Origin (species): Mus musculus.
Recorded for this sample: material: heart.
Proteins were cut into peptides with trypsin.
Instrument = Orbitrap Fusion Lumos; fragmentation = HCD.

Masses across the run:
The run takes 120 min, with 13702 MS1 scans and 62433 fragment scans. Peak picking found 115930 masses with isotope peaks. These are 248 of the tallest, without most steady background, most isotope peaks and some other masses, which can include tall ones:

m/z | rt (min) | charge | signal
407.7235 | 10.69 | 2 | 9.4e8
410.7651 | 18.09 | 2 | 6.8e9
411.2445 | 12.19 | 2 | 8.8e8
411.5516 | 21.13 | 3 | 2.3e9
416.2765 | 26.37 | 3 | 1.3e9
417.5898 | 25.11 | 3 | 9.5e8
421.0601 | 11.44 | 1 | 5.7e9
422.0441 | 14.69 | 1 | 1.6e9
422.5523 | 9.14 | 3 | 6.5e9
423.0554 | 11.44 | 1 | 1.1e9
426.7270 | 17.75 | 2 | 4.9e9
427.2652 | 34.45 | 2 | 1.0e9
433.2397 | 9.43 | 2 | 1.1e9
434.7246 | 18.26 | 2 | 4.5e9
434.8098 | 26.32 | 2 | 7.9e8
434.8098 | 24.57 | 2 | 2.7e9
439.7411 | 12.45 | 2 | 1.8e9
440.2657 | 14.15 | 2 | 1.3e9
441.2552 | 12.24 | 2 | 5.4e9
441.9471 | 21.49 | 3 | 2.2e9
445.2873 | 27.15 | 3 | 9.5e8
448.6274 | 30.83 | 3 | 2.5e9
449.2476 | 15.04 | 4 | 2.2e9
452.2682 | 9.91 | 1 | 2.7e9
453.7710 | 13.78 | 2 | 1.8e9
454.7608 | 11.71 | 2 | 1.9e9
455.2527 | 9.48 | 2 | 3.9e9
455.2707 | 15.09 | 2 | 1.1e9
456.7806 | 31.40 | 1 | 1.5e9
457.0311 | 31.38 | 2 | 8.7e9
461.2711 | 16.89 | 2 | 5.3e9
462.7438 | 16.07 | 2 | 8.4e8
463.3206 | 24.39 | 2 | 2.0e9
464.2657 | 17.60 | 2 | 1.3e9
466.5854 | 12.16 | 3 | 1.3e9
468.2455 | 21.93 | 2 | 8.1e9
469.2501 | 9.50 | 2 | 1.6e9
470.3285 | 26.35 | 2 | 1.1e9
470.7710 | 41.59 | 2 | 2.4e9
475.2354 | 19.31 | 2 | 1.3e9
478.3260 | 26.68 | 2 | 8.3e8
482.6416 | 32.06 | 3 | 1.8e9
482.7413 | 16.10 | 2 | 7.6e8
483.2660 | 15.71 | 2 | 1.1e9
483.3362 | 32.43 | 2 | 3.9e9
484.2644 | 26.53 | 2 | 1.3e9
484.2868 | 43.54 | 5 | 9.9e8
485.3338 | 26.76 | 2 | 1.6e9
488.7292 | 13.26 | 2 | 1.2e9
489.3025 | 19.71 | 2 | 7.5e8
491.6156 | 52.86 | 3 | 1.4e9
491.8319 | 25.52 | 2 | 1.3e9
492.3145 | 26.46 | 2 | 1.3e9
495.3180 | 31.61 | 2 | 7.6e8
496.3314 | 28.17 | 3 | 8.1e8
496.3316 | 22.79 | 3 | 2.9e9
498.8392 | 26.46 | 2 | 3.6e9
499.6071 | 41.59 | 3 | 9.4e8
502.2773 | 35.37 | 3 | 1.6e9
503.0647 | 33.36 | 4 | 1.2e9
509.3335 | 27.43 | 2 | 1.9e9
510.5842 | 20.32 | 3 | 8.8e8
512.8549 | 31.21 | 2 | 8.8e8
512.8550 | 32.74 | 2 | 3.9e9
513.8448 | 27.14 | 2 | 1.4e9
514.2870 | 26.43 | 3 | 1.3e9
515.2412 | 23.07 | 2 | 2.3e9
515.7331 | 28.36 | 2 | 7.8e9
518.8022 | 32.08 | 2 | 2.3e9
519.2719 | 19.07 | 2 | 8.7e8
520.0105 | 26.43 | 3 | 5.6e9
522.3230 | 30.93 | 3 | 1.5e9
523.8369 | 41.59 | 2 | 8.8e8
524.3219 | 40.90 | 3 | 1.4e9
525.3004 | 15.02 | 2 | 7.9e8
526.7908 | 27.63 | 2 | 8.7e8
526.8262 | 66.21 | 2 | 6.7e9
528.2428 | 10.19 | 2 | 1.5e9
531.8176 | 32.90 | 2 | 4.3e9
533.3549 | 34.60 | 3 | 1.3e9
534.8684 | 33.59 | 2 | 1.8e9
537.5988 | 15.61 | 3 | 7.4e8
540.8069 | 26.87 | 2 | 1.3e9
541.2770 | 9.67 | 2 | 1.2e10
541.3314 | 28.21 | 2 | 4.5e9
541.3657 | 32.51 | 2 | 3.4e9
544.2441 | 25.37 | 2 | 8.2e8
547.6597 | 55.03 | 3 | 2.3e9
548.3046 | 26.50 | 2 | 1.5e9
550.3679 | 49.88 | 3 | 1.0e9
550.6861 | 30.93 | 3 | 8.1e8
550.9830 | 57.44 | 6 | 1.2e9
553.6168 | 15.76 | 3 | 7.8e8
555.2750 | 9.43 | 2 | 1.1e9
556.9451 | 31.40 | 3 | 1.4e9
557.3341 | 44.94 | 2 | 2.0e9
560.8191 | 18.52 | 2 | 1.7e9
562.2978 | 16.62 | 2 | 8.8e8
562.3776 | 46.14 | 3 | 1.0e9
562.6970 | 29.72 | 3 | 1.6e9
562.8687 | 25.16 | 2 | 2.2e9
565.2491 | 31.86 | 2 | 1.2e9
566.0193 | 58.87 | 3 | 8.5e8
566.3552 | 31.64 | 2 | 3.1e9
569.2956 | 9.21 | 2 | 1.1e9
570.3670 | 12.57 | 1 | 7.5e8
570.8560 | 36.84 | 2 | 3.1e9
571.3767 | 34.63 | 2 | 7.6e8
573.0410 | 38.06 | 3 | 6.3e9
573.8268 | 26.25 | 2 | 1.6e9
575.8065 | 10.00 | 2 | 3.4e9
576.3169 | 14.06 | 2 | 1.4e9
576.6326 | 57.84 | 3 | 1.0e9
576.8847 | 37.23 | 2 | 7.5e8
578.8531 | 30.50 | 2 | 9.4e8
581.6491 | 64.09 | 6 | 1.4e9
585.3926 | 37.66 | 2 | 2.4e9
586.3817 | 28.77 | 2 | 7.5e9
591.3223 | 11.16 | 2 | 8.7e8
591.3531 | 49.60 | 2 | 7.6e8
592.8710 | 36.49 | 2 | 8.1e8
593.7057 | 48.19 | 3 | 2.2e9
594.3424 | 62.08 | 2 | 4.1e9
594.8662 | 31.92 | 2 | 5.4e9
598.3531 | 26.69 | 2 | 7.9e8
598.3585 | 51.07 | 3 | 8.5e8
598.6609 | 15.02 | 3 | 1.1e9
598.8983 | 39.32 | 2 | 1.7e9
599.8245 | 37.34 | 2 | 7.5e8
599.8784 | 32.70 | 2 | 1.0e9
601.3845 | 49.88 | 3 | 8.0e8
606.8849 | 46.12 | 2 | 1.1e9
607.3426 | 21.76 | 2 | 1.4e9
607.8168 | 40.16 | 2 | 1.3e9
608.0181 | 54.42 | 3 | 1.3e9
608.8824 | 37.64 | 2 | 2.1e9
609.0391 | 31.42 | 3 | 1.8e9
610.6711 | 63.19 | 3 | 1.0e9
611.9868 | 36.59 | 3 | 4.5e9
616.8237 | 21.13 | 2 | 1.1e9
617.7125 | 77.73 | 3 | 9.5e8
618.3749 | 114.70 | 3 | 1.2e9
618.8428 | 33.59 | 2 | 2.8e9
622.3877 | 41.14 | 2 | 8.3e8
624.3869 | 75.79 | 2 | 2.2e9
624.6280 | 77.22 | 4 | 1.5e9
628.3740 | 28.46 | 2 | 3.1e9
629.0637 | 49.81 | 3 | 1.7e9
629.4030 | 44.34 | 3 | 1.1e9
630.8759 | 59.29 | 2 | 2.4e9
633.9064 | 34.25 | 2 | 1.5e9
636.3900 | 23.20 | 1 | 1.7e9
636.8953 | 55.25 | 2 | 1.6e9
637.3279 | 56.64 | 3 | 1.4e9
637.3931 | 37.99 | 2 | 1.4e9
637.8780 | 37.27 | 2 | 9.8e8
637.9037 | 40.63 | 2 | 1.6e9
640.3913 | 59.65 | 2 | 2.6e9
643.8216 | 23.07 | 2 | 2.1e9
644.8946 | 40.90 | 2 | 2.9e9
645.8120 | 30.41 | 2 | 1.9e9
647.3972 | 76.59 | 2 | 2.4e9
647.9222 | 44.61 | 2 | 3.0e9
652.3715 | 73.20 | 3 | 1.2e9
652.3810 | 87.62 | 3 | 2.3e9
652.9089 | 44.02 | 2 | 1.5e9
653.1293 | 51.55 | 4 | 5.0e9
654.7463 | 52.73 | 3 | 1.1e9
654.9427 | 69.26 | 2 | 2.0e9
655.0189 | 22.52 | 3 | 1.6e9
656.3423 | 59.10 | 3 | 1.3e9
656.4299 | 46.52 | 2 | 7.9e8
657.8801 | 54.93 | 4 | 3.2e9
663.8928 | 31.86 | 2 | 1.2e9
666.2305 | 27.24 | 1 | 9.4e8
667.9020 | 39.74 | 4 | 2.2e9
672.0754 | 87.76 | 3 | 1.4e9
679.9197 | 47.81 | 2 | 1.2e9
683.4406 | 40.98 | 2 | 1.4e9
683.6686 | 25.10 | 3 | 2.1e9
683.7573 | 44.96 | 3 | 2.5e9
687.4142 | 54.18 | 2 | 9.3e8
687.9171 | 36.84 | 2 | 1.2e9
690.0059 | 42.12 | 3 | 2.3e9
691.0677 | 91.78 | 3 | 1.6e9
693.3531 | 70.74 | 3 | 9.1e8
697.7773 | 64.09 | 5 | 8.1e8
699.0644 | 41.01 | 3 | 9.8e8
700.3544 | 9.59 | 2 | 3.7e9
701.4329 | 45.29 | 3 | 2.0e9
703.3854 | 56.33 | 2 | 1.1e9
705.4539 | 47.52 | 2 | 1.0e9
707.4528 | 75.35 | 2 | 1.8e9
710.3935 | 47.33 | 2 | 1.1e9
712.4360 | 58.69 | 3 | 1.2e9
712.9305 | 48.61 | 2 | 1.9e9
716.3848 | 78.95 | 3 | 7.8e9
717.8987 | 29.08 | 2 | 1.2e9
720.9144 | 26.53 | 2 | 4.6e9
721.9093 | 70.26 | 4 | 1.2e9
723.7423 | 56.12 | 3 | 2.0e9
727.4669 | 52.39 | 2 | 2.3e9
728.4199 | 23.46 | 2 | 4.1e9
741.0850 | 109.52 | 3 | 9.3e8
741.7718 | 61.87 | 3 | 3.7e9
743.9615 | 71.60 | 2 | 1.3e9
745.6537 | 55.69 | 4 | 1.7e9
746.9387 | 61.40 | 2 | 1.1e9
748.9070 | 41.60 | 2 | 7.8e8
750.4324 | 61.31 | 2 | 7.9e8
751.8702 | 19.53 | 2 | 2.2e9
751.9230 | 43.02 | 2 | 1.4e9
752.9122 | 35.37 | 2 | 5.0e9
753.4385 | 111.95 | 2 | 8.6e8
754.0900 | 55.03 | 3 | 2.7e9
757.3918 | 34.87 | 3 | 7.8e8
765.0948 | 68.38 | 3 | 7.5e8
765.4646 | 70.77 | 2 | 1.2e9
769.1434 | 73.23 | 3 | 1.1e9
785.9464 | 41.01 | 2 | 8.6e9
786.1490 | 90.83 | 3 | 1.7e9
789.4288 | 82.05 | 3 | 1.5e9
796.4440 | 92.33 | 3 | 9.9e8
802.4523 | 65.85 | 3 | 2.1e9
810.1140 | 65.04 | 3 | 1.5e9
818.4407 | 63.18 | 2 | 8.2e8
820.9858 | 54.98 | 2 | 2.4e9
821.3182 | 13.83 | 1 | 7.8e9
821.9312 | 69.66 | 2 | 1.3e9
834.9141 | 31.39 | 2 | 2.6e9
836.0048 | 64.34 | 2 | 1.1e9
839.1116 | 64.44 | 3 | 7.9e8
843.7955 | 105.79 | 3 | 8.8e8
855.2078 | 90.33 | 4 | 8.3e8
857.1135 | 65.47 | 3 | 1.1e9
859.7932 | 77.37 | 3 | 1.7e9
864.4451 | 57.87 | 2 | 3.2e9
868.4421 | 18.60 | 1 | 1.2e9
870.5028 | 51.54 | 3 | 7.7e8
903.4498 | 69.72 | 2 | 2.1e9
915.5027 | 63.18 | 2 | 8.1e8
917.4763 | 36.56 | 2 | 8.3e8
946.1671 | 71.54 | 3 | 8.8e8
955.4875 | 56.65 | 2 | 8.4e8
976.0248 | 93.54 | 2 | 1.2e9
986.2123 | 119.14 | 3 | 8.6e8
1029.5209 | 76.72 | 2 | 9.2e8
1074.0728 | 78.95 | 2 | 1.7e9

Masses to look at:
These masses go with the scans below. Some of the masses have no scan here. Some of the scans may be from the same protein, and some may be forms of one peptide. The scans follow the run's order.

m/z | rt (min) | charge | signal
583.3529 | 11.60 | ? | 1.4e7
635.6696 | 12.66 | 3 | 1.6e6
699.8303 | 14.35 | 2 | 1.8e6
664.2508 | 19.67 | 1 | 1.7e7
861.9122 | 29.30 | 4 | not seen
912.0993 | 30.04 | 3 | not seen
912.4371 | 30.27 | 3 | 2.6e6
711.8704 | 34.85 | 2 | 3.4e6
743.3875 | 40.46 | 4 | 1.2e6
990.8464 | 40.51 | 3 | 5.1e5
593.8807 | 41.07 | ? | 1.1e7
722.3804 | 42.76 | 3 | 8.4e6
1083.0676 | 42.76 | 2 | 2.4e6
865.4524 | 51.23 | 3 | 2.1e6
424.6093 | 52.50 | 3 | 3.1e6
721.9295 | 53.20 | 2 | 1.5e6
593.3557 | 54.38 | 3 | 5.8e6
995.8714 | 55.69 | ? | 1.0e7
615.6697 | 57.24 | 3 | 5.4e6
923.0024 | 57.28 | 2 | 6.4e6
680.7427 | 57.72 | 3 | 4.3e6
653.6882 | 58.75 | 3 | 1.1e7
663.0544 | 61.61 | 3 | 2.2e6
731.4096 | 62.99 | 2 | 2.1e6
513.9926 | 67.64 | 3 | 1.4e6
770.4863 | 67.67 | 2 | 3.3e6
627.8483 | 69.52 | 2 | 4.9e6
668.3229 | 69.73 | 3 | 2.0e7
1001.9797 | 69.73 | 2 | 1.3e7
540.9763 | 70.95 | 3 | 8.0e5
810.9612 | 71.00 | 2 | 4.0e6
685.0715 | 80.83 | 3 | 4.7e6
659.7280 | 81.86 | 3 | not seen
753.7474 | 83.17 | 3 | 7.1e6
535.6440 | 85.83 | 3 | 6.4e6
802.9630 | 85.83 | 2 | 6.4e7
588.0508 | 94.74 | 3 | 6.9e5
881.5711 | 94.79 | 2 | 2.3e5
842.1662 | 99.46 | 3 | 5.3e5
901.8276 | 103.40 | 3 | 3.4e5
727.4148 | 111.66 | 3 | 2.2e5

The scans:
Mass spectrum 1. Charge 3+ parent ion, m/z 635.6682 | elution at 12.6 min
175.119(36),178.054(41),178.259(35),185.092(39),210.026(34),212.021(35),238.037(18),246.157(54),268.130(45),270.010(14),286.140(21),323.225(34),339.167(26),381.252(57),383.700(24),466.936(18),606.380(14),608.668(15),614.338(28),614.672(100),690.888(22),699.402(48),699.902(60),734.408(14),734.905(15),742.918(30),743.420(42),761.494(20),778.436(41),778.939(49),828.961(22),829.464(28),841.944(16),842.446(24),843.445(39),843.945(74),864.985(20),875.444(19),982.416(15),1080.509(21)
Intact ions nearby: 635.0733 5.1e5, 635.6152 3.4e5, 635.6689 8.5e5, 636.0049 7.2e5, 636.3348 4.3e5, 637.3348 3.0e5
Fragment annotation: y1 at 175.119, y4 at 761.494, y4^2+ at 381.252, b2 at 185.092, b3 at 286.140, b3-H2O at 268.130, b4-H2O at 339.167, b12-CH4SO at 1080.509, precursor-CH4SO^3+ at 614.338
Top candidate: [Acetyl]-AATASPGAGRM[Oxidation]DGK[TMTpro]PR - 90%
Source protein: Mitochondrial 2-oxoglutarate/malate carrier protein (Slc25a11, Q9CR62)

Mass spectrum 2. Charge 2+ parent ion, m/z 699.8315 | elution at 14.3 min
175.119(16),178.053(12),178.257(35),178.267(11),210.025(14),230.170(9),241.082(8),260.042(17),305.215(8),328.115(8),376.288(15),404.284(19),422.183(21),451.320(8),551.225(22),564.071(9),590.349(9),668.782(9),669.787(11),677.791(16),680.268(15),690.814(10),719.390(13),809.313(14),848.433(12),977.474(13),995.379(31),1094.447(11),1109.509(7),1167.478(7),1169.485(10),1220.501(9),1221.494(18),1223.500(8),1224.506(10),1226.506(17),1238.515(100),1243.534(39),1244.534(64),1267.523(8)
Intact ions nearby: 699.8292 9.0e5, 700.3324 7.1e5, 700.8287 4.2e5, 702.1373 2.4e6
Fragment annotation: y1 at 175.119, y3 at 422.183, y4 at 551.225, y5 at 680.268, y6 at 809.313, y8 at 995.379, b1 at 404.284, b3 at 590.349, b4 at 719.390, b5 at 848.433, b6 at 977.474, a1 at 376.288, intact tag at 305.215
Top candidate: [TMTpro]-VGEEEEC[Carbamidomethyl]SR - 99%
Source protein: Myosin-14 (Myh14, Q6URW6)

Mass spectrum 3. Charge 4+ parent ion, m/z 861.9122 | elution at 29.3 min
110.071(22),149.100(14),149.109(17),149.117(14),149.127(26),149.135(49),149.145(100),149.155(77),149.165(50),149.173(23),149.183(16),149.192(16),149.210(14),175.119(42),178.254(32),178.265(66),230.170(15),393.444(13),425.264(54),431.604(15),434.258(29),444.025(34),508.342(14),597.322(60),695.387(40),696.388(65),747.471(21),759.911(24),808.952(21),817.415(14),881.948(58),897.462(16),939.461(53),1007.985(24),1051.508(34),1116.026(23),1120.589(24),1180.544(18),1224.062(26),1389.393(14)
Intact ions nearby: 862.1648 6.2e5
Fragment annotation: y1 at 175.119, y3 at 425.264, y9 at 1120.589, y11^2+ at 695.387, y12^2+ at 759.911, y13^2+ at 817.415, y14^2+ at 881.948, y15^2+ at 939.461, y16^2+ at 1007.985, y17^2+ at 1051.508, y18^2+ at 1116.026, y19^2+ at 1180.544, y20^2+ at 1224.062, b1 at 434.258, b2 at 597.322, b3 at 696.388, b5 at 897.462, H immonium at 110.071
Top candidate: [TMTpro]-EYVNSTSEESHDEDEIRPVQQQDLHR - 99%
Source protein: Outer mitochondrial transmembrane helix translocase (Atad1, Q9D5T0)

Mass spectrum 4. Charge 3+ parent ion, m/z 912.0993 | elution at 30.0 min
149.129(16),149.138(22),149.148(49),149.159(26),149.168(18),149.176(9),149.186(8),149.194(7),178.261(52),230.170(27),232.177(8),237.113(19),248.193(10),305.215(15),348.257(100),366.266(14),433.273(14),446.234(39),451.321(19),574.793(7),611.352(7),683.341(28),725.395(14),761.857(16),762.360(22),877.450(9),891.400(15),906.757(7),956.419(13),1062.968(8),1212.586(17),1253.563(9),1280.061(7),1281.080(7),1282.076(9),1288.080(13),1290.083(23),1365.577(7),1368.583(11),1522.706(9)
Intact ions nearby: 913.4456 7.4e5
Fragment annotation: y1 at 451.321, y2 at 611.352, y3 at 725.395, y8 at 1212.586, b1 at 433.273, b5 at 877.450, b7^2+ at 574.793, b10 at 1522.706, b10^2+ at 761.857, b13^2+ at 891.400, intact tag at 305.215, b10^2+ M+1 at 762.360
Top candidate: [TMTpro]-QC[Carbamidomethyl]NGIRDC[Carbamidomethyl]VDGSDEVNC[Carbamidomethyl]K[TMTpro] - 90%
Source protein: Very low-density lipoprotein receptor (Vldlr, P98156)

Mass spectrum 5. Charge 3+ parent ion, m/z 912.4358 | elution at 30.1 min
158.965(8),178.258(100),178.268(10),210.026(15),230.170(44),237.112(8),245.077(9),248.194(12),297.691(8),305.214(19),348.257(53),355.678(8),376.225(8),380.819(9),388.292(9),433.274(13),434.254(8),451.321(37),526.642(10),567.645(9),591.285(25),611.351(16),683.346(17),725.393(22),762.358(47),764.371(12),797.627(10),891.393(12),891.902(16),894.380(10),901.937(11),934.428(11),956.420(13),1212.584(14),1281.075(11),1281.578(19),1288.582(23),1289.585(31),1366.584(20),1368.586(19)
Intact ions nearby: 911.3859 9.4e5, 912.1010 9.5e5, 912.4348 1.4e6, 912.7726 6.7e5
Fragment annotation: y1 at 451.321, y2 at 611.351, y3 at 725.393, y8 at 1212.584, b1 at 433.274, b4 at 764.371, b13^2+ at 891.393, intact tag at 305.214, b13^2+ M+1 at 891.902
Top candidate: [TMTpro]-QC[Carbamidomethyl]NGIRDC[Carbamidomethyl]VDGSDEVNC[Carbamidomethyl]K[TMTpro] at M+1 - 85%; or none of these - 15%
Source protein: Very low-density lipoprotein receptor (Vldlr, P98156)

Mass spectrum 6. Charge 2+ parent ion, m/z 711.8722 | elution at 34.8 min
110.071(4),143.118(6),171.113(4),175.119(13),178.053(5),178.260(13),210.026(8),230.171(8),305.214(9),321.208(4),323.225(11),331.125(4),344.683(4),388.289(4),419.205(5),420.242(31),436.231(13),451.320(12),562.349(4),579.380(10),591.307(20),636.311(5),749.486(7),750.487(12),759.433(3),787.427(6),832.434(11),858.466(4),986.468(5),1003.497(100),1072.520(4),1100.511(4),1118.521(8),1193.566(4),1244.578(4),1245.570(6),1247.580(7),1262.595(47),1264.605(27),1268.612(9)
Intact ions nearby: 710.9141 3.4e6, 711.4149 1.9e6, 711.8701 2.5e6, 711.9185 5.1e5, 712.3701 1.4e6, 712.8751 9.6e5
Fragment annotation: y1 at 175.119, y3 at 436.231, y5 at 636.311, y7 at 832.434, y9 at 1003.497, b1 at 420.242, b3 at 591.307, b5 at 787.427, b6 at 858.466, y3-NH3 at 419.205, y9-NH3 at 986.468, a5 at 759.433, internal VA-CO at 143.118, internal VA at 171.113, intact tag at 305.214
Top candidate: [TMTpro]-N[Deamidated]GNPVAENFR - 99%
Source protein: Prostaglandin reductase 2 (Ptgr2, Q8VDQ1)

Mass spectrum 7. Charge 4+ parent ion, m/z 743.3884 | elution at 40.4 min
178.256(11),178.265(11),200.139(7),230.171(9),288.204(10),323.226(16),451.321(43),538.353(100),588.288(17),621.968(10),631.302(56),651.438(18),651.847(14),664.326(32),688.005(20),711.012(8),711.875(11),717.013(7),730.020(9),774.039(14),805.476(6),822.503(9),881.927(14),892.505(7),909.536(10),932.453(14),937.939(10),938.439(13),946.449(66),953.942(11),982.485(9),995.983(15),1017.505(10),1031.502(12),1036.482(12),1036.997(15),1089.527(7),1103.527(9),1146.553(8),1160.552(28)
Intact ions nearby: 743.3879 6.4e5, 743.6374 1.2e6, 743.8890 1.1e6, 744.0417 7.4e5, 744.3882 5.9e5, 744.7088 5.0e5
Fragment annotation: y1 at 451.321, y2 at 538.353, y3 at 651.438, y5 at 822.503, y6 at 909.536, b8^2+ at 651.847, b12^2+ at 881.927, b12^3+ at 588.288, b13^2+ at 946.449, b13^3+ at 631.302, b14^2+ at 995.983, b14^3+ at 664.326, b15^2+ at 1031.502, b15^3+ at 688.005, b16^3+ at 717.013, b17^2+ at 1103.527, b18^2+ at 1160.552, b18^3+ at 774.039, y5-NH3 at 805.476, y6-NH3 at 892.505, b13-NH3^2+ at 937.939, b13-NH3^2+ M+1 at 938.439
Top candidate: [TMTpro]-RQAQQDRDEMAEEVASGNLSK[TMTpro] - 99%
Source protein: Myosin-14 (Myh14, Q6URW6)

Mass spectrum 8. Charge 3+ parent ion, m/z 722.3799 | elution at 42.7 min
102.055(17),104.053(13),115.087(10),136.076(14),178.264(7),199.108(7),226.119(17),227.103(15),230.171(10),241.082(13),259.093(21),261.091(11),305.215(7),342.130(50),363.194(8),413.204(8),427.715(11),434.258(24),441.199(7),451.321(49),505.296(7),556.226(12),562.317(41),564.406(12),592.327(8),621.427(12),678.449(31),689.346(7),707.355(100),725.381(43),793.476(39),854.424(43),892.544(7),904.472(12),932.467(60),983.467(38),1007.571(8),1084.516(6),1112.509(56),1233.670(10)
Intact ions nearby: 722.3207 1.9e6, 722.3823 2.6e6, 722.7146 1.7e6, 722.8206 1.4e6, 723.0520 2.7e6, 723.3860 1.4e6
Fragment annotation: y1 at 451.321, y2 at 564.406, y3 at 621.427, y4 at 678.449, y5 at 793.476, y6 at 892.544, y7 at 1007.571, y9 at 1233.670, b1 at 434.258, b2 at 505.296, b3 at 592.327, b4 at 707.355, b6 at 932.467, b4-H2O at 689.346, a6 at 904.472, internal PE-CO at 199.108, internal PQ at 226.119, internal PE at 227.103, internal PED at 342.130, internal PEDV at 441.199, internal PEDVD at 556.226, E immonium at 102.055, intact tag at 305.215
Top candidate: [TMTpro]-EASDPQPEDVDGGLK[TMTpro] - 99%
Source protein: F-actin-capping protein subunit alpha-1 (Capza1, P47753)

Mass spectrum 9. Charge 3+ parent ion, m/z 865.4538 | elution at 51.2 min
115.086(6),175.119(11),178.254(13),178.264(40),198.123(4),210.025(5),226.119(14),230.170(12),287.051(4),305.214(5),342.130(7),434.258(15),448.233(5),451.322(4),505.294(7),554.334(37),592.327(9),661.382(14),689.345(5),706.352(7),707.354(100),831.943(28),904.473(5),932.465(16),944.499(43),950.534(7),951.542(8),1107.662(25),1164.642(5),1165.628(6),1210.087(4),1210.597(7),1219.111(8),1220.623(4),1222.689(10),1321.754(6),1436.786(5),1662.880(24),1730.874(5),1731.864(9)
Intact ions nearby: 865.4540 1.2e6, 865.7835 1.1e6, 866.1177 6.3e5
Compared with scan 8, this peptide measures about 429.22 Da heavier. Shared peaks include scan 8's b1, b2, b3, b4 and b6. Moved by the same mass: scan 8's y4 to 1107.662 (y7 here), y5 to 1222.689 (y8 here), y6 to 1321.754 (y9 here), y7 to 1436.786 (y10 here), y9 to 1662.880 (y12 here).
Fragment annotation: y1 at 175.119, y3 at 448.233, y7 at 1107.662, y7^2+ at 554.334, y8 at 1222.689, y9 at 1321.754, y9^2+ at 661.382, y10 at 1436.786, y12 at 1662.880, y12^2+ at 831.943, y14^2+ at 944.499, b1 at 434.258, b2 at 505.294, b3 at 592.327, b4 at 707.354, b6 at 932.465, b4-H2O at 689.345, a6 at 904.473, internal PQ-CO at 198.123, internal PQ at 226.119, internal PED at 342.130, intact tag at 305.214
Top candidate: [TMTpro]-EASDPQPEDVDGGLK[TMTpro]SWR - 99%
Source protein: F-actin-capping protein subunit alpha-1 (Capza1, P47753)

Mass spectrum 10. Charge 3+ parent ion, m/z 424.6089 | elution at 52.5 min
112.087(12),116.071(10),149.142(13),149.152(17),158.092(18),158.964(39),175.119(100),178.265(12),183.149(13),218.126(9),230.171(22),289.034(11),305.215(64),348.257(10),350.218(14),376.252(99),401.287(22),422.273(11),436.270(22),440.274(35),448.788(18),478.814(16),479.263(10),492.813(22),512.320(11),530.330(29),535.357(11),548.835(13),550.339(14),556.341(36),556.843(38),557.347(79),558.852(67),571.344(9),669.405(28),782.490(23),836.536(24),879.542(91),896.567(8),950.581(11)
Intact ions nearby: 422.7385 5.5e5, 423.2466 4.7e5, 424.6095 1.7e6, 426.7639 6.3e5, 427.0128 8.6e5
Fragment annotation: y1 at 175.119, y3 at 401.287, y4 at 530.330, y7 at 896.567, y7^2+ at 448.788, b1 at 376.252, b5^2+ at 436.270, b6^2+ at 492.813, y1-NH3 at 158.092, y4-H2O at 512.320, y5-NH3 at 669.405, y6-NH3 at 782.490, y7-NH3 at 879.542, y7-NH3^2+ at 440.274, a1 at 348.257, R-NH3 immonium at 112.087, intact tag at 305.215
Top candidate: [TMTpro]-APLRELLR - 99%
Source protein: Scaffold protein ILK (Ilk, O55222)

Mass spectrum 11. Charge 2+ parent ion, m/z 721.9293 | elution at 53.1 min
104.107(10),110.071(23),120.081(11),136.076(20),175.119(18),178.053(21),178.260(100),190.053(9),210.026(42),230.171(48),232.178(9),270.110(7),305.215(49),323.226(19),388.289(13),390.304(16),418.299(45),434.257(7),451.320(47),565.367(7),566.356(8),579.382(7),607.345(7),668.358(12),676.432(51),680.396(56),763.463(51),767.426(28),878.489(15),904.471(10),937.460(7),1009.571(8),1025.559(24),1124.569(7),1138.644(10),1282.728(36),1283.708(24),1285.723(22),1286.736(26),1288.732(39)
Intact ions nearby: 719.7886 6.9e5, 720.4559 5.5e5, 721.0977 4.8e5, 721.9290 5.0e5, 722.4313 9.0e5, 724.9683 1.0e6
Fragment annotation: y1 at 451.320, y2 at 579.382, y3 at 676.432, y4 at 763.463, y5 at 878.489, y6 at 1025.559, b1 at 418.299, b2 at 565.367, b3 at 680.396, b4 at 767.426, a1 at 390.304, F immonium at 120.081, intact tag at 305.215
Top candidate: [TMTpro]-LFDSPQK[TMTpro] - 99%
Source protein: DENN domain-containing protein 4C (Dennd4c, A6H8H2)

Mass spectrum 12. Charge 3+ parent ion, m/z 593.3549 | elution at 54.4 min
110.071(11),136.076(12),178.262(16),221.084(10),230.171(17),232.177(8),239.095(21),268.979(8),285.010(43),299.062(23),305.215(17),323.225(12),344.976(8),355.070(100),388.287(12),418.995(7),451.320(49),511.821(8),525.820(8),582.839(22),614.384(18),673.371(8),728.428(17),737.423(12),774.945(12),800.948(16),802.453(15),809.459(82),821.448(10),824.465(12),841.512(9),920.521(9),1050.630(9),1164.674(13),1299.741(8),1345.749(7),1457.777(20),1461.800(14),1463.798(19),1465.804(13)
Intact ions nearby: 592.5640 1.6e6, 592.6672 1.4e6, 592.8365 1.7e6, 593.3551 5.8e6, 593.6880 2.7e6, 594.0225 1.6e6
Fragment annotation: y1 at 451.320, y2 at 614.384, y3 at 728.428, y4 at 841.512, b3 at 737.423, b6 at 1050.630, b6^2+ at 525.820, b7 at 1164.674, b7^2+ at 582.839, b4-NH3 at 821.448, b5-NH3 at 920.521, Y immonium at 136.076, intact tag at 305.215
Top candidate: [TMTpro]-ERFTVLNYK[TMTpro] - 98%
Source protein: Prostaglandin reductase 2 (Ptgr2, Q8VDQ1)

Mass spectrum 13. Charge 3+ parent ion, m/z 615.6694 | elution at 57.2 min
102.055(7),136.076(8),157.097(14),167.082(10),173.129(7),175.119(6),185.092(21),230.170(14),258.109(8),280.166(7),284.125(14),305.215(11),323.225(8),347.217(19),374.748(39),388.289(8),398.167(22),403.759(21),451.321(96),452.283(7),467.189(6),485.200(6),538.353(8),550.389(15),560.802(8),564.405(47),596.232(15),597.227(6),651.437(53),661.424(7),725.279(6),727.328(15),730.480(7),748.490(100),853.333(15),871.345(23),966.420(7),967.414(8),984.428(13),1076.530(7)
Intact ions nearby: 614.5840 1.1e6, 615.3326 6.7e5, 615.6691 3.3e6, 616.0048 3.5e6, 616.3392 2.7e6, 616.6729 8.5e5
Fragment annotation: y1 at 451.321, y2 at 564.405, y3 at 651.437, y4 at 748.490, y4^2+ at 374.748, b2 at 258.109, b8 at 871.345, b9 at 984.428, y4-H2O at 730.480, b7-NH3 at 725.279, b8-H2O at 853.333, b9-H2O at 966.420, internal PS-CO at 157.097, internal PS-H2O at 167.082, internal PS at 185.092, internal EPG at 284.125, internal PGEN at 398.167, internal PGENS at 485.200, E immonium at 102.055, intact tag at 305.215
Top candidate: QEPGENSEILPSLK[TMTpro] - 99%
Source protein: Glutathione peroxidase 3 (Gpx3, P46412)

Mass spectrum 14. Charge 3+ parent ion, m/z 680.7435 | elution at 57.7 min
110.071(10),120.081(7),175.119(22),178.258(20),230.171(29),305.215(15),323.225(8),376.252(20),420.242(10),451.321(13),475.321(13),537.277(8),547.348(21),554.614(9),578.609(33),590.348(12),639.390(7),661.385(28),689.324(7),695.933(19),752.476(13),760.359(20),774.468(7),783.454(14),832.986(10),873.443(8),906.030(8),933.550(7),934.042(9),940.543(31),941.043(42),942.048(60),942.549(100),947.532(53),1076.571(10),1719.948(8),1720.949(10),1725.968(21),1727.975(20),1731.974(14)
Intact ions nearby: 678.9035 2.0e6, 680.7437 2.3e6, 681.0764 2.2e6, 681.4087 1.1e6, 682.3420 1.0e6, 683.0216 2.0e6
Fragment annotation: y1 at 175.119, y4 at 537.277, y8 at 947.532, y9 at 1076.571, y11^2+ at 783.454, y12^2+ at 832.986, b1 at 376.252, b2 at 475.321, b5^2+ at 547.348, b7^2+ at 639.390, b8^2+ at 695.933, b9^2+ at 752.476, b12^2+ at 933.550, F immonium at 120.081, intact tag at 305.215
Top candidate: [TMTpro]-AVGK[TMTpro]EPSLIFTNR - 99%
Source protein: Very low-density lipoprotein receptor (Vldlr, P98156)

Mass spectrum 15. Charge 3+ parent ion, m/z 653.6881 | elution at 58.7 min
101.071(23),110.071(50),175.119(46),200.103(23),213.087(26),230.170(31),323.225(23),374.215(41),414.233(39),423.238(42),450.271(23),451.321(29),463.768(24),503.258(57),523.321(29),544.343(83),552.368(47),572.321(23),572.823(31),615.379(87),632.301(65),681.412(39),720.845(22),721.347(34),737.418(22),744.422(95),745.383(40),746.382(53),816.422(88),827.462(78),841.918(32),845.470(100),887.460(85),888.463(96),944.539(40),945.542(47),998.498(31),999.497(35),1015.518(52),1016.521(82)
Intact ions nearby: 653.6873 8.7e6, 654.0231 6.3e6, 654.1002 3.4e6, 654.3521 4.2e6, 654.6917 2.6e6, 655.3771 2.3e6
Fragment annotation: y1 at 175.119, y5 at 615.379, y7 at 845.470, y7^2+ at 423.238, y8 at 944.539, b5 at 1015.518, y7-H2O at 827.462, y7-H2O^2+ at 414.233, y8-H2O^2+ at 463.768, b5-NH3 at 998.498, y8 M+1 at 945.542, b5-NH3 M+1 at 999.497
Top candidate: [TMTpro]-DRYFEVETVEVIR - 30%; or [TMTpro]-DRYFVEETVEVIR - 15%; or none of these - 55%
Two adjacent residues could be the other way round.

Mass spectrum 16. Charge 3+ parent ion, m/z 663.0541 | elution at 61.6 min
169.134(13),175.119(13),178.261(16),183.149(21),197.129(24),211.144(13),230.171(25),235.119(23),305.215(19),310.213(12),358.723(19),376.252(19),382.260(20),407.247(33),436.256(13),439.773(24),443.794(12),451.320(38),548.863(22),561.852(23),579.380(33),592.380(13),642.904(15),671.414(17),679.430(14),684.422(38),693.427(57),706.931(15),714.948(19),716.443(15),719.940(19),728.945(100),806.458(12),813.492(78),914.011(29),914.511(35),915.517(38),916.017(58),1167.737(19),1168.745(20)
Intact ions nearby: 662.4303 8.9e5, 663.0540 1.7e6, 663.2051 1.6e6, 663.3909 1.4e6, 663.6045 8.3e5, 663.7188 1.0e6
Fragment annotation: y1 at 175.119, y4^2+ at 382.260, y5^2+ at 439.773, y12^2+ at 806.458, b1 at 376.252, intact tag at 305.215
Top candidate: [TMTpro]-AIFSASIDDK[TMTpro]VGR - 90%
Source protein: Very low-density lipoprotein receptor (Vldlr, P98156)

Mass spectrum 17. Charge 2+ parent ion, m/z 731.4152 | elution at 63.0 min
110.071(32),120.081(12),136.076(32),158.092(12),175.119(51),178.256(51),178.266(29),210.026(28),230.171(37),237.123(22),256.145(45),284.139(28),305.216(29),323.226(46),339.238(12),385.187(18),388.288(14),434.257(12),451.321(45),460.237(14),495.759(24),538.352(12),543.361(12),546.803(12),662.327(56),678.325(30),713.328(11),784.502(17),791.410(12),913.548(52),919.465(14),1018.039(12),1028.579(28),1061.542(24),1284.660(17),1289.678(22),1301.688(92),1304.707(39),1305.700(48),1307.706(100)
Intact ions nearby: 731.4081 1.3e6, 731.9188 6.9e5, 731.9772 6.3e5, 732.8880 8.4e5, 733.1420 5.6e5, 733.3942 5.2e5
Fragment annotation: y1 at 175.119, y5 at 543.361, y7 at 784.502, y8 at 913.548, y9 at 1028.579, b1 at 434.257, b3 at 678.325, b4 at 791.410, b5 at 919.465, b7 at 1061.542, y1-NH3 at 158.092, intact tag at 305.216
Top candidate: [TMTpro]-EDELQAALLR - 99%
Source protein: Myosin-14 (Myh14, Q6URW6)

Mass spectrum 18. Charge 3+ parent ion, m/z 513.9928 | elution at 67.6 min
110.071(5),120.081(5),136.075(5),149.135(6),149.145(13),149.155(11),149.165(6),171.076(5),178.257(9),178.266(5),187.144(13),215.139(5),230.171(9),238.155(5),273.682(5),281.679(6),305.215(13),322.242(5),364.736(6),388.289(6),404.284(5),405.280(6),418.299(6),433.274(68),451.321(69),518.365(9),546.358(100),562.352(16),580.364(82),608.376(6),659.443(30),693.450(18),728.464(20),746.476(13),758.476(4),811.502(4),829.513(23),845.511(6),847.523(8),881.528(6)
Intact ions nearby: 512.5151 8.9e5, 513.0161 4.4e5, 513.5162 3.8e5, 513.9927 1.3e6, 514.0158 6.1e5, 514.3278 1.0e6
Fragment annotation: y1 at 451.321, y2 at 580.364, y3 at 693.450, y5 at 881.528, b1 at 433.274, b2 at 546.358, b3 at 659.443, b4 at 746.476, b5 at 847.523, y2-H2O at 562.352, y2-H2O^2+ at 281.679, b4-H2O at 728.464, b5-H2O at 829.513, a1 at 405.280, a2 at 518.365, internal TL-CO at 187.144, internal TL at 215.139, intact tag at 305.215
Top candidate: [TMTpro]-QLLSTLEK[TMTpro] - 99%
Source protein: Myosin-14 (Myh14, Q6URW6)

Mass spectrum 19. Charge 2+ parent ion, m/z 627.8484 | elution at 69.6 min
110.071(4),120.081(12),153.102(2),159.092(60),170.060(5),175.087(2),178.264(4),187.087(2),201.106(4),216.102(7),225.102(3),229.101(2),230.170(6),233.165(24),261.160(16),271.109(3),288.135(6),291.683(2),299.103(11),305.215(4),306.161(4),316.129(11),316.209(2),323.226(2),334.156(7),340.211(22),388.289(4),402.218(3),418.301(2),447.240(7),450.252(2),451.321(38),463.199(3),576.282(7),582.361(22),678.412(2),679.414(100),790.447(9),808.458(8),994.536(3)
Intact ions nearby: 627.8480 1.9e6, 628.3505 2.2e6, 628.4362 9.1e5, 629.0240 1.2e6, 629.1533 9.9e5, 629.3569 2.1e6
Fragment annotation: y1 at 451.321, y2 at 582.361, y3 at 679.414, y4 at 808.458, y5 at 994.536, b2 at 261.160, b3 at 447.240, b4 at 576.282, y4-H2O at 790.447, a2 at 233.165, internal PM-CO at 201.106, internal PM at 229.101, internal WE-CO at 288.135, internal FW-CO at 306.161, internal WE at 316.129, internal FW at 334.156, internal FWE at 463.199, F immonium at 120.081, W immonium at 159.092, intact tag at 305.215
Top candidate: LFWEPMK[TMTpro] - 98%
Source protein: Glutathione peroxidase 3 (Gpx3, P46412)

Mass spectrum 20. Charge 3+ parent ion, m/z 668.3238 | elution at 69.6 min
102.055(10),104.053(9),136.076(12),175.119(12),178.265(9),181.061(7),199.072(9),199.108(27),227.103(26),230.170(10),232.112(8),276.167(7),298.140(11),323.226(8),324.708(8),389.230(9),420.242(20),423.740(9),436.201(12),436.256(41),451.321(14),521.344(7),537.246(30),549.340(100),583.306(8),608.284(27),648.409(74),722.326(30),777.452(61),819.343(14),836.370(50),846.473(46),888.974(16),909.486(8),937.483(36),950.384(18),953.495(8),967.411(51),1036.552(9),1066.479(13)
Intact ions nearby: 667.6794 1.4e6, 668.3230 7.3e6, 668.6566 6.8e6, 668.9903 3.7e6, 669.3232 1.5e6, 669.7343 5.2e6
Fragment annotation: y1 at 175.119, y2 at 276.167, y3 at 436.201, y4 at 537.246, y5 at 608.284, y6 at 722.326, y7 at 836.370, y8 at 967.411, y9 at 1066.479, b1 at 436.256, b2 at 549.340, b3 at 648.409, b4 at 777.452, b5 at 937.483, b6 at 1036.552, y7-NH3 at 819.343, y8-NH3 at 950.384, a2 at 521.344, a5 at 909.486, E immonium at 102.055, M immonium at 104.053
Top candidate: [TMTpro]-MIVEC[Carbamidomethyl]VMNNATC[Carbamidomethyl]TR - 99%
Source protein: Fatty acid-binding protein 5 (Fabp5, Q05816)

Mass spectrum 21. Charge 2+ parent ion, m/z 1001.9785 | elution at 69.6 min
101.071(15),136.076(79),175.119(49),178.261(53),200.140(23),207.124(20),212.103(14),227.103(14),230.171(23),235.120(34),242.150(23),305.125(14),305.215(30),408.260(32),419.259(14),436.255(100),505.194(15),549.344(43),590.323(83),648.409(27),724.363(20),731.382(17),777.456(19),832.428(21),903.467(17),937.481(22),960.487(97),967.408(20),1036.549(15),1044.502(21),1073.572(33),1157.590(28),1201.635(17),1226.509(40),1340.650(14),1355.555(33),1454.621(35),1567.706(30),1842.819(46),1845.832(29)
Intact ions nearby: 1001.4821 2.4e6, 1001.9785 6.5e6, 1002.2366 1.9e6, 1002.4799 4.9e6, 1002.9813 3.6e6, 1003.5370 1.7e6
Same neutral mass as scan 20, in a different charge state and at about the same time. The peaks in common include scan 20's b1, b2, b3, b4, b5, b6, y1 and y8.
Fragment annotation: y1 at 175.119, y8 at 967.408, y10 at 1226.509, y11 at 1355.555, y12 at 1454.621, y13 at 1567.706, b1 at 436.255, b2 at 549.344, b3 at 648.409, b4 at 777.456, b5 at 937.481, b6 at 1036.549, a1 at 408.260, internal C[Carbamidomethyl]VMN at 505.194, intact tag at 305.215
Top candidate: [TMTpro]-MIVEC[Carbamidomethyl]VMNNATC[Carbamidomethyl]TR - 99%
Source protein: Fatty acid-binding protein 5 (Fabp5, Q05816)

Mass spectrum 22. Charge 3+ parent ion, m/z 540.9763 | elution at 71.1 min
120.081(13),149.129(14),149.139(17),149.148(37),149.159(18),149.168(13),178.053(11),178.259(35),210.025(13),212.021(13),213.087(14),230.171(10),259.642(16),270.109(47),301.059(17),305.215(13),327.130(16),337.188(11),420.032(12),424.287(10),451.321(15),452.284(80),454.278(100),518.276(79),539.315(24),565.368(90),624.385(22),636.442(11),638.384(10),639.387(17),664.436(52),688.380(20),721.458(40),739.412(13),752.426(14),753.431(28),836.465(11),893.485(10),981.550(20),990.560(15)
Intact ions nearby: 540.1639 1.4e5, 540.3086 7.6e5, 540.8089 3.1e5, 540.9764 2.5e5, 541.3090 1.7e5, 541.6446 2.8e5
Fragment annotation: y4 at 518.276, y4^2+ at 259.642, y6 at 688.380, b1 at 452.284, b2 at 565.368, b3 at 664.436, b4 at 721.458, b7 at 990.560, y4-CH4SO at 454.278, y6-CH4SO at 624.385, y7-CH4SO at 739.412, y8-CH4SO at 836.465, y9-CH4SO at 893.485, a1 at 424.287, a3 at 636.442, internal PD at 213.087, internal GPD at 270.109, internal GPDG at 327.130, F immonium at 120.081, intact tag at 305.215
Top candidate: [TMTpro]-FLVGPDGIPVM[Oxidation]R - 99%
Source protein: Glutathione peroxidase 3 (Gpx3, P46412) (or a close relative)

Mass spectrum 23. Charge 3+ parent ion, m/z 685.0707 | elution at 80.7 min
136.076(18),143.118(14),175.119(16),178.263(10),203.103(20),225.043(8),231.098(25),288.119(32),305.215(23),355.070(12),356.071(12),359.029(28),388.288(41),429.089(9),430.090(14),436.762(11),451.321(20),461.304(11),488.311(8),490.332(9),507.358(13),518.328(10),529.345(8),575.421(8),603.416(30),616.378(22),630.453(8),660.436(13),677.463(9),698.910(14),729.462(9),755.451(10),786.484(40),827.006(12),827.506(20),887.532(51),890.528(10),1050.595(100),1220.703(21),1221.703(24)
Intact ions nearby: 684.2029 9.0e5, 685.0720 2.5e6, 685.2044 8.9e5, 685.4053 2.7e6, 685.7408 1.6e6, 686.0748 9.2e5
Fragment annotation: y1 at 175.119, y5 at 529.345, y6 at 616.378, y7 at 729.462, y8 at 786.484, y9 at 887.532, y10 at 1050.595, y12 at 1220.703, y13^2+ at 827.006, b2 at 231.098, b3 at 288.119, b6 at 890.528, b6-H2O^2+ at 436.762, a2 at 203.103, internal K[TMTpro]G at 490.332, internal GLK[TMTpro] at 603.416, internal GLK[TMTpro]G at 660.436, Y immonium at 136.076, intact tag at 305.215, y13^2+ M+1 at 827.506, y12 M+1 at 1221.703
Top candidate: TEGLK[TMTpro]GIYTGLSAGLLR - 99%
Source protein: Mitochondrial 2-oxoglutarate/malate carrier protein (Slc25a11, Q9CR62)

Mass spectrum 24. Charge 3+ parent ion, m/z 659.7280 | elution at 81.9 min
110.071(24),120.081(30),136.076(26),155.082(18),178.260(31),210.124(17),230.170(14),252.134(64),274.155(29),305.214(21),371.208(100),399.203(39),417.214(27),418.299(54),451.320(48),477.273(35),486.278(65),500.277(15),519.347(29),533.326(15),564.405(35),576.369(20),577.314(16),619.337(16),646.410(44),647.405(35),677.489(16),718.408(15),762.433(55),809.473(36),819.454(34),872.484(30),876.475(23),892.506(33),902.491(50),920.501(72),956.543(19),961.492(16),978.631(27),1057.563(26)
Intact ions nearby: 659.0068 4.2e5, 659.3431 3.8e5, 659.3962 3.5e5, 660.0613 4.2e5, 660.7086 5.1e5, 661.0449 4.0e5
Fragment annotation: y1 at 451.320, y2 at 564.405, y3 at 677.489, y6 at 978.631, b1 at 418.299, b2 at 519.347, b3 at 576.369, b4 at 647.405, b5 at 762.433, b6 at 819.454, b7 at 902.491, internal PPG at 252.134, internal PPGF at 399.203, F immonium at 120.081, intact tag at 305.214
Top candidate: [TMTpro]-LTGADGT[Dehydrated]PPGFLLK[TMTpro] - 65%; or none of these - 35%
Source protein: Mitochondrial 2-oxoglutarate/malate carrier protein (Slc25a11, Q9CR62), if the peptide is right

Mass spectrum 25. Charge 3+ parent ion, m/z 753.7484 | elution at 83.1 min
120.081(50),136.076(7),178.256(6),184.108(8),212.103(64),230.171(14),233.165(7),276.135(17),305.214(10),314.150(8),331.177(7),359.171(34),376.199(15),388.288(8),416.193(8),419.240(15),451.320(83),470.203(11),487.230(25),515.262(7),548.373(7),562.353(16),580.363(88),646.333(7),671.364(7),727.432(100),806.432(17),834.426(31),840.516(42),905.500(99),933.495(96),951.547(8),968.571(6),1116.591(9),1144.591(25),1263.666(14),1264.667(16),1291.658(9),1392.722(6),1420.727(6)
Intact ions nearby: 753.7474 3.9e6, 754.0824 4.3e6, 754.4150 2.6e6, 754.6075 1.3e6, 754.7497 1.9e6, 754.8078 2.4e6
Fragment annotation: y1 at 451.320, y2 at 580.363, y3 at 727.432, y4 at 840.516, y5 at 968.571, b3 at 419.240, b8 at 834.426, b9 at 933.495, b11 at 1144.591, b12 at 1291.658, b12^2+ at 646.333, y2-H2O at 562.353, y5-NH3 at 951.547, a8 at 806.432, a9 at 905.500, a11 at 1116.591, a12 at 1263.666, internal PN-CO at 184.108, internal PN at 212.103, internal FQ at 276.135, internal PNF at 359.171, internal PGGGF at 416.193, internal PNFQ at 487.230, internal PGGGFV at 515.262, F immonium at 120.081, Y immonium at 136.076, intact tag at 305.214, a12 M+1 at 1264.667
Top candidate: YVRPGGGFVPNFQLFEK[TMTpro] - 99%
Source protein: Glutathione peroxidase 3 (Gpx3, P46412)

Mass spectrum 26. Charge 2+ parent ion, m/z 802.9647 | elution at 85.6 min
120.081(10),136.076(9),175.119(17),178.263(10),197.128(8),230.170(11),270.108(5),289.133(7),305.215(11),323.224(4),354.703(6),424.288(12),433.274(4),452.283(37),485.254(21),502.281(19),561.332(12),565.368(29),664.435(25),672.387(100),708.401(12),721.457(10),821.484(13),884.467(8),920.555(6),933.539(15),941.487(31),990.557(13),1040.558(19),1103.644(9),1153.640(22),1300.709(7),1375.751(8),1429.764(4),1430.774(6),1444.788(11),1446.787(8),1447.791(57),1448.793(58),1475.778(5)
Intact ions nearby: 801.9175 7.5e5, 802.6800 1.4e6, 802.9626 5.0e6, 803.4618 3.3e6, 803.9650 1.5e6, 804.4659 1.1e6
Relative to scan 22, the neutral mass is about 15.99 Da lighter. The peaks in common include that scan's b1, b2, b3, b4 and b7. Shifted by that mass: scan 22's y4 to 502.281, y6 to 672.387.
Fragment annotation: y1 at 175.119, y4 at 502.281, y6 at 672.387, y8 at 884.467, y9 at 941.487, y10 at 1040.558, y11 at 1153.640, b1 at 452.283, b2 at 565.368, b3 at 664.435, b4 at 721.457, b6 at 933.539, b7 at 990.557, b8 at 1103.644, y2-NH3 at 289.133, y4-NH3 at 485.254, a1 at 424.288, internal PV at 197.128, internal GPD at 270.108, F immonium at 120.081, intact tag at 305.215
Top candidate: [TMTpro]-FLVGPDGIPVMR - 99%
Source protein: Glutathione peroxidase 3 (Gpx3, P46412) (or a close relative)

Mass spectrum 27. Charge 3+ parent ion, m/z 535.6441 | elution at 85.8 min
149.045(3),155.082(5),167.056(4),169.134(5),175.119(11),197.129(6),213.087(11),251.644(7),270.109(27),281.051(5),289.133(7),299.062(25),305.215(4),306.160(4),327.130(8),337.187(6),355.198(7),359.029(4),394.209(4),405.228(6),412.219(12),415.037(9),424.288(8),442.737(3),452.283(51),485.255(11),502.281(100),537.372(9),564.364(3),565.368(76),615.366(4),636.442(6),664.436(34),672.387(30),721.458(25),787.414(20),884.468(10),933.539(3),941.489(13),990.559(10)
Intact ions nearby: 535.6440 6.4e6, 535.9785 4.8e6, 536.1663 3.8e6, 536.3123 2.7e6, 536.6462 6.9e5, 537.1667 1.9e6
Same neutral mass as scan 26, in a different charge state and at about the same time. Shared peaks include scan 26's b4, b6, b7, y1, y4, y6, y8 and y9.
Fragment annotation: y1 at 175.119, y2 at 306.160, y3 at 405.228, y4 at 502.281, y4^2+ at 251.644, y5 at 615.366, y6 at 672.387, y7 at 787.414, y7^2+ at 394.209, y8 at 884.468, y8^2+ at 442.737, y9 at 941.489, b1 at 452.283, b2 at 565.368, b3 at 664.436, b4 at 721.458, b6 at 933.539, b7 at 990.559, y2-NH3 at 289.133, y4-NH3 at 485.255, a1 at 424.288, a2 at 537.372, a3 at 636.442, internal GP at 155.082, internal PV-CO at 169.134, internal PV at 197.129, internal PD at 213.087, internal GPD at 270.109, internal GPDG at 327.130, intact tag at 305.215
Top candidate: [TMTpro]-FLVGPDGIPVMR - 99%
Source protein: Glutathione peroxidase 3 (Gpx3, P46412) (or a close relative)

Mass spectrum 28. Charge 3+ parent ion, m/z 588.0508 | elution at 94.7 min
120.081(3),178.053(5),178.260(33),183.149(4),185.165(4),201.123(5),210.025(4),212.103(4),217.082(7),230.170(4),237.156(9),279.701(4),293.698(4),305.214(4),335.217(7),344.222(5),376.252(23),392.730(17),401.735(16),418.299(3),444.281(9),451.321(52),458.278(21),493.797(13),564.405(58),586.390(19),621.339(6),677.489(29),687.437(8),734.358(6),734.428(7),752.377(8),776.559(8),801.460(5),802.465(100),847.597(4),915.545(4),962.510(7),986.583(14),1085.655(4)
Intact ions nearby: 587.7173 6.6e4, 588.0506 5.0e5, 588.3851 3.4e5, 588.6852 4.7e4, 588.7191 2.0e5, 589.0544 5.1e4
Fragment annotation: y1 at 451.321, y2 at 564.405, y3 at 677.489, y4 at 776.559, y5 at 847.597, b1 at 376.252, b3 at 586.390, b4 at 687.437, b5 at 802.465, b6 at 915.545, b7 at 986.583, b8 at 1085.655, internal TD at 217.082, intact tag at 305.214
Top candidate: [TMTpro]-APITDIAVIIK[TMTpro] - 99%
Source protein: DENN domain-containing protein 4C (Dennd4c, A6H8H2)

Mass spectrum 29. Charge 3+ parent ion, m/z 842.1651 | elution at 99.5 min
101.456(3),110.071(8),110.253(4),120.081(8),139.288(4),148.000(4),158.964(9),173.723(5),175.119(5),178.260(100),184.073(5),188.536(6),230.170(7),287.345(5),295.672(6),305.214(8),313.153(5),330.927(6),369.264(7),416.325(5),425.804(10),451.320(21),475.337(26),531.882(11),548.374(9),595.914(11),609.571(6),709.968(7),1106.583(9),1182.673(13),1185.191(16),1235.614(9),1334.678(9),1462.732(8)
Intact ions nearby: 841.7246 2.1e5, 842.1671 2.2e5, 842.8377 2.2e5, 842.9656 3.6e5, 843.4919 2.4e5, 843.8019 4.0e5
Fragment annotation: y1 at 175.119, y10 at 1106.583, y11 at 1235.614, y12 at 1334.678, y13 at 1462.732, b1^2+ at 369.264, b2^2+ at 425.804, b3^2+ at 475.337, b4^2+ at 531.882, b5^2+ at 595.914, b7^2+ at 709.968, intact tag at 305.214
Top candidate: [TMTpro]-K[TMTpro]LVLQVESLTTELSAER - 99%
Source protein: Myosin-14 (Myh14, Q6URW6)

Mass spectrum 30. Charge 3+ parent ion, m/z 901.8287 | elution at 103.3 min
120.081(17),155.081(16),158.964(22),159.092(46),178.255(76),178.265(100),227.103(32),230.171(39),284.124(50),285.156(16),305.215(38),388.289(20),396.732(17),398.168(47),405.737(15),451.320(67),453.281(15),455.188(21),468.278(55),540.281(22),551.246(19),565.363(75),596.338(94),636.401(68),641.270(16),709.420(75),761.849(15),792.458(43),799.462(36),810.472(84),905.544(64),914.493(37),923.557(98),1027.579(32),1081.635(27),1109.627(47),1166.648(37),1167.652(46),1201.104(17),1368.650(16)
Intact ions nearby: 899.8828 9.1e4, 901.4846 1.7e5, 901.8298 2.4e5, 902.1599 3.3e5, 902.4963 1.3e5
Fragment annotation: y1 at 451.320, y2 at 565.363, y3 at 636.401, y4 at 799.462, y5 at 914.493, y6 at 1027.579, b1 at 468.278, b2 at 596.338, b3 at 709.420, b4 at 810.472, b5 at 923.557, b6 at 1109.627, b7 at 1166.648, b4-H2O at 792.458, b5-H2O at 905.544, a6 at 1081.635, internal GP at 155.081, internal PE at 227.103, internal GPE at 284.124, internal GNI at 285.156, internal PEGN at 398.168, W immonium at 159.092, intact tag at 305.215, b7 M+1 at 1167.652
Top candidate: [TMTpro]-YQITLWGPEGNILDYANK[TMTpro] - 99%
Source protein: Alpha-N-acetylglucosaminidase (Naglu, O88325)

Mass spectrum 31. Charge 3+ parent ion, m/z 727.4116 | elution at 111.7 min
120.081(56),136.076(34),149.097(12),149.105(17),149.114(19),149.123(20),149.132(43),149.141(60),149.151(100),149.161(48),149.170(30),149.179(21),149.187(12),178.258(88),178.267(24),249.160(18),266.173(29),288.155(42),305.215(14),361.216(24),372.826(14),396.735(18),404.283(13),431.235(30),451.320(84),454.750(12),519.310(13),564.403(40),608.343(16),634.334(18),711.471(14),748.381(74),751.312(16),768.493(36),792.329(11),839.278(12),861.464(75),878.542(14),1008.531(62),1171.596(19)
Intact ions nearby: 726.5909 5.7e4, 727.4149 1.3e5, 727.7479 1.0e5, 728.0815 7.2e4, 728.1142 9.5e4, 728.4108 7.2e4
Fragment annotation: y1 at 451.320, y2 at 564.403, y3 at 711.471, y4 at 768.493, b2 at 519.310, b3 at 634.334, b4 at 748.381, b5 at 861.464, b6 at 1008.531, b7 at 1171.596, F immonium at 120.081, Y immonium at 136.076, intact tag at 305.215
Top candidate: [TMTpro]-DVDNLFYLQGFLK[TMTpro] - 98%
Source protein: DENN domain-containing protein 4B (Dennd4b, Q3U1Y4)

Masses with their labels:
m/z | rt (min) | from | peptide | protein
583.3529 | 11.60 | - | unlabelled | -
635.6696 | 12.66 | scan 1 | [Acetyl]-AATASPGAGRM[Oxidation]DGK[TMTpro]PR | Slc25a11
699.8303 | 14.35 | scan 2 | [TMTpro]-VGEEEEC[Carbamidomethyl]SR | Myh14
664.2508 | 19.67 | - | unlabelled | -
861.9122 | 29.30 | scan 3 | [TMTpro]-EYVNSTSEESHDEDEIRPVQQQDLHR | Atad1
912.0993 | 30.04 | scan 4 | [TMTpro]-QC[Carbamidomethyl]NGIRDC[Carbamidomethyl]VDGSDEVNC[Carbamidomethyl]K[TMTpro] | Vldlr
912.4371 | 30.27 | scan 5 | [TMTpro]-QC[Carbamidomethyl]NGIRDC[Carbamidomethyl]VDGSDEVNC[Carbamidomethyl]K[TMTpro] at M+1 | Vldlr
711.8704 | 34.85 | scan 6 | [TMTpro]-N[Deamidated]GNPVAENFR | Ptgr2
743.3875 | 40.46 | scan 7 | [TMTpro]-RQAQQDRDEMAEEVASGNLSK[TMTpro] | Myh14
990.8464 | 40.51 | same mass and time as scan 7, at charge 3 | [TMTpro]-RQAQQDRDEMAEEVASGNLSK[TMTpro] | Myh14
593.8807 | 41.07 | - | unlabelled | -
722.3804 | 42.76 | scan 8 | [TMTpro]-EASDPQPEDVDGGLK[TMTpro] | Capza1
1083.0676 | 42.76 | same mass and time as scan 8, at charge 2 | [TMTpro]-EASDPQPEDVDGGLK[TMTpro] | Capza1
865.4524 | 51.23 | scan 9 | [TMTpro]-EASDPQPEDVDGGLK[TMTpro]SWR | Capza1
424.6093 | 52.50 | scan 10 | [TMTpro]-APLRELLR | Ilk
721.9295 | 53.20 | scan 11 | [TMTpro]-LFDSPQK[TMTpro] | Dennd4c
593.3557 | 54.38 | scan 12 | [TMTpro]-ERFTVLNYK[TMTpro] | Ptgr2
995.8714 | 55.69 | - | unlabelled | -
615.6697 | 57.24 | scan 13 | QEPGENSEILPSLK[TMTpro] | Gpx3
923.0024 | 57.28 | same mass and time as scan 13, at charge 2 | QEPGENSEILPSLK[TMTpro] | Gpx3
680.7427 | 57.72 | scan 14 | [TMTpro]-AVGK[TMTpro]EPSLIFTNR | Vldlr
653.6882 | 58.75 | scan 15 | [TMTpro]-DRYFEVETVEVIR (only a guess) | -
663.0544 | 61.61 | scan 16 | [TMTpro]-AIFSASIDDK[TMTpro]VGR | Vldlr
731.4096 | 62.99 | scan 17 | [TMTpro]-EDELQAALLR | Myh14
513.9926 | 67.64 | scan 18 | [TMTpro]-QLLSTLEK[TMTpro] | Myh14
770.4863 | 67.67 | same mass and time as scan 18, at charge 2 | [TMTpro]-QLLSTLEK[TMTpro] | Myh14
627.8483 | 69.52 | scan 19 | LFWEPMK[TMTpro] | Gpx3
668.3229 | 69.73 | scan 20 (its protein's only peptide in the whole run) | [TMTpro]-MIVEC[Carbamidomethyl]VMNNATC[Carbamidomethyl]TR | Fabp5 (rests on one peptide)
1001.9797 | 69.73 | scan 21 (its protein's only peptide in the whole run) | [TMTpro]-MIVEC[Carbamidomethyl]VMNNATC[Carbamidomethyl]TR | Fabp5 (rests on one peptide)
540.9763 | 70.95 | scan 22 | [TMTpro]-FLVGPDGIPVM[Oxidation]R | Gpx3 (or a close relative)
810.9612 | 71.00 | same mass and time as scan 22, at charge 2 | [TMTpro]-FLVGPDGIPVM[Oxidation]R | Gpx3 (or a close relative)
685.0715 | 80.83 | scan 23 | TEGLK[TMTpro]GIYTGLSAGLLR | Slc25a11
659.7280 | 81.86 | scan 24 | [TMTpro]-LTGADGT[Dehydrated]PPGFLLK[TMTpro] (uncertain) | Slc25a11, if the peptide is right
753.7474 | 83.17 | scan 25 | YVRPGGGFVPNFQLFEK[TMTpro] | Gpx3
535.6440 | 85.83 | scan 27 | [TMTpro]-FLVGPDGIPVMR | Gpx3 (or a close relative)
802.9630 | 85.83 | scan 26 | [TMTpro]-FLVGPDGIPVMR | Gpx3 (or a close relative)
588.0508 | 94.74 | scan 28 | [TMTpro]-APITDIAVIIK[TMTpro] | Dennd4c
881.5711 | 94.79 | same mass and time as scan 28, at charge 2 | [TMTpro]-APITDIAVIIK[TMTpro] | Dennd4c
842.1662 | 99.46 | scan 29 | [TMTpro]-K[TMTpro]LVLQVESLTTELSAER | Myh14
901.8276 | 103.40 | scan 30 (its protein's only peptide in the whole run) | [TMTpro]-YQITLWGPEGNILDYANK[TMTpro] | Naglu (rests on one peptide)
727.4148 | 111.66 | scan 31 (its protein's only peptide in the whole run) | [TMTpro]-DVDNLFYLQGFLK[TMTpro] | Dennd4b (rests on one peptide)

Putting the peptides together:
- Scans 1 and 23: 2 peptides of Mitochondrial 2-oxoglutarate/malate carrier protein (Slc25a11, Q9CR62). These scans cover residues 2-17 and 74-90 of its 314 residues. Scan 24 may belong here too.
- Scans 2, 7, 17, 18 and 29: 5 peptides of Myosin-14 (Myh14, Q6URW6). These scans cover residues 952-960, 1110-1119, 1462-1469, 1725-1745 and 1782-1798 of its 2000 residues.
- Scans 4, 5, 14 and 16: 3 peptides of Very low-density lipoprotein receptor (Vldlr, P98156). These scans cover residues 296-313, 436-448 and 492-504 of its 873 residues.
- Scans 6 and 12: 2 peptides of Prostaglandin reductase 2 (Ptgr2, Q8VDQ1). These scans cover residues 15-24 and 285-293 of its 351 residues.
- Scans 8 and 9: 2 peptides of F-actin-capping protein subunit alpha-1 (Capza1, P47753). These scans cover residues 104-121 of its 286 residues.
- Scans 11 and 28: 2 peptides of DENN domain-containing protein 4C (Dennd4c, A6H8H2). These scans cover residues 41-51 and 717-723 of its 1906 residues.
- Scans 13, 19, 22, 25, 26 and 27: 4 peptides of Glutathione peroxidase 3 (Gpx3, P46412). These scans cover residues 107-137, 169-175 and 186-197 of its 226 residues. 1 of the peptides could also come from a close relative.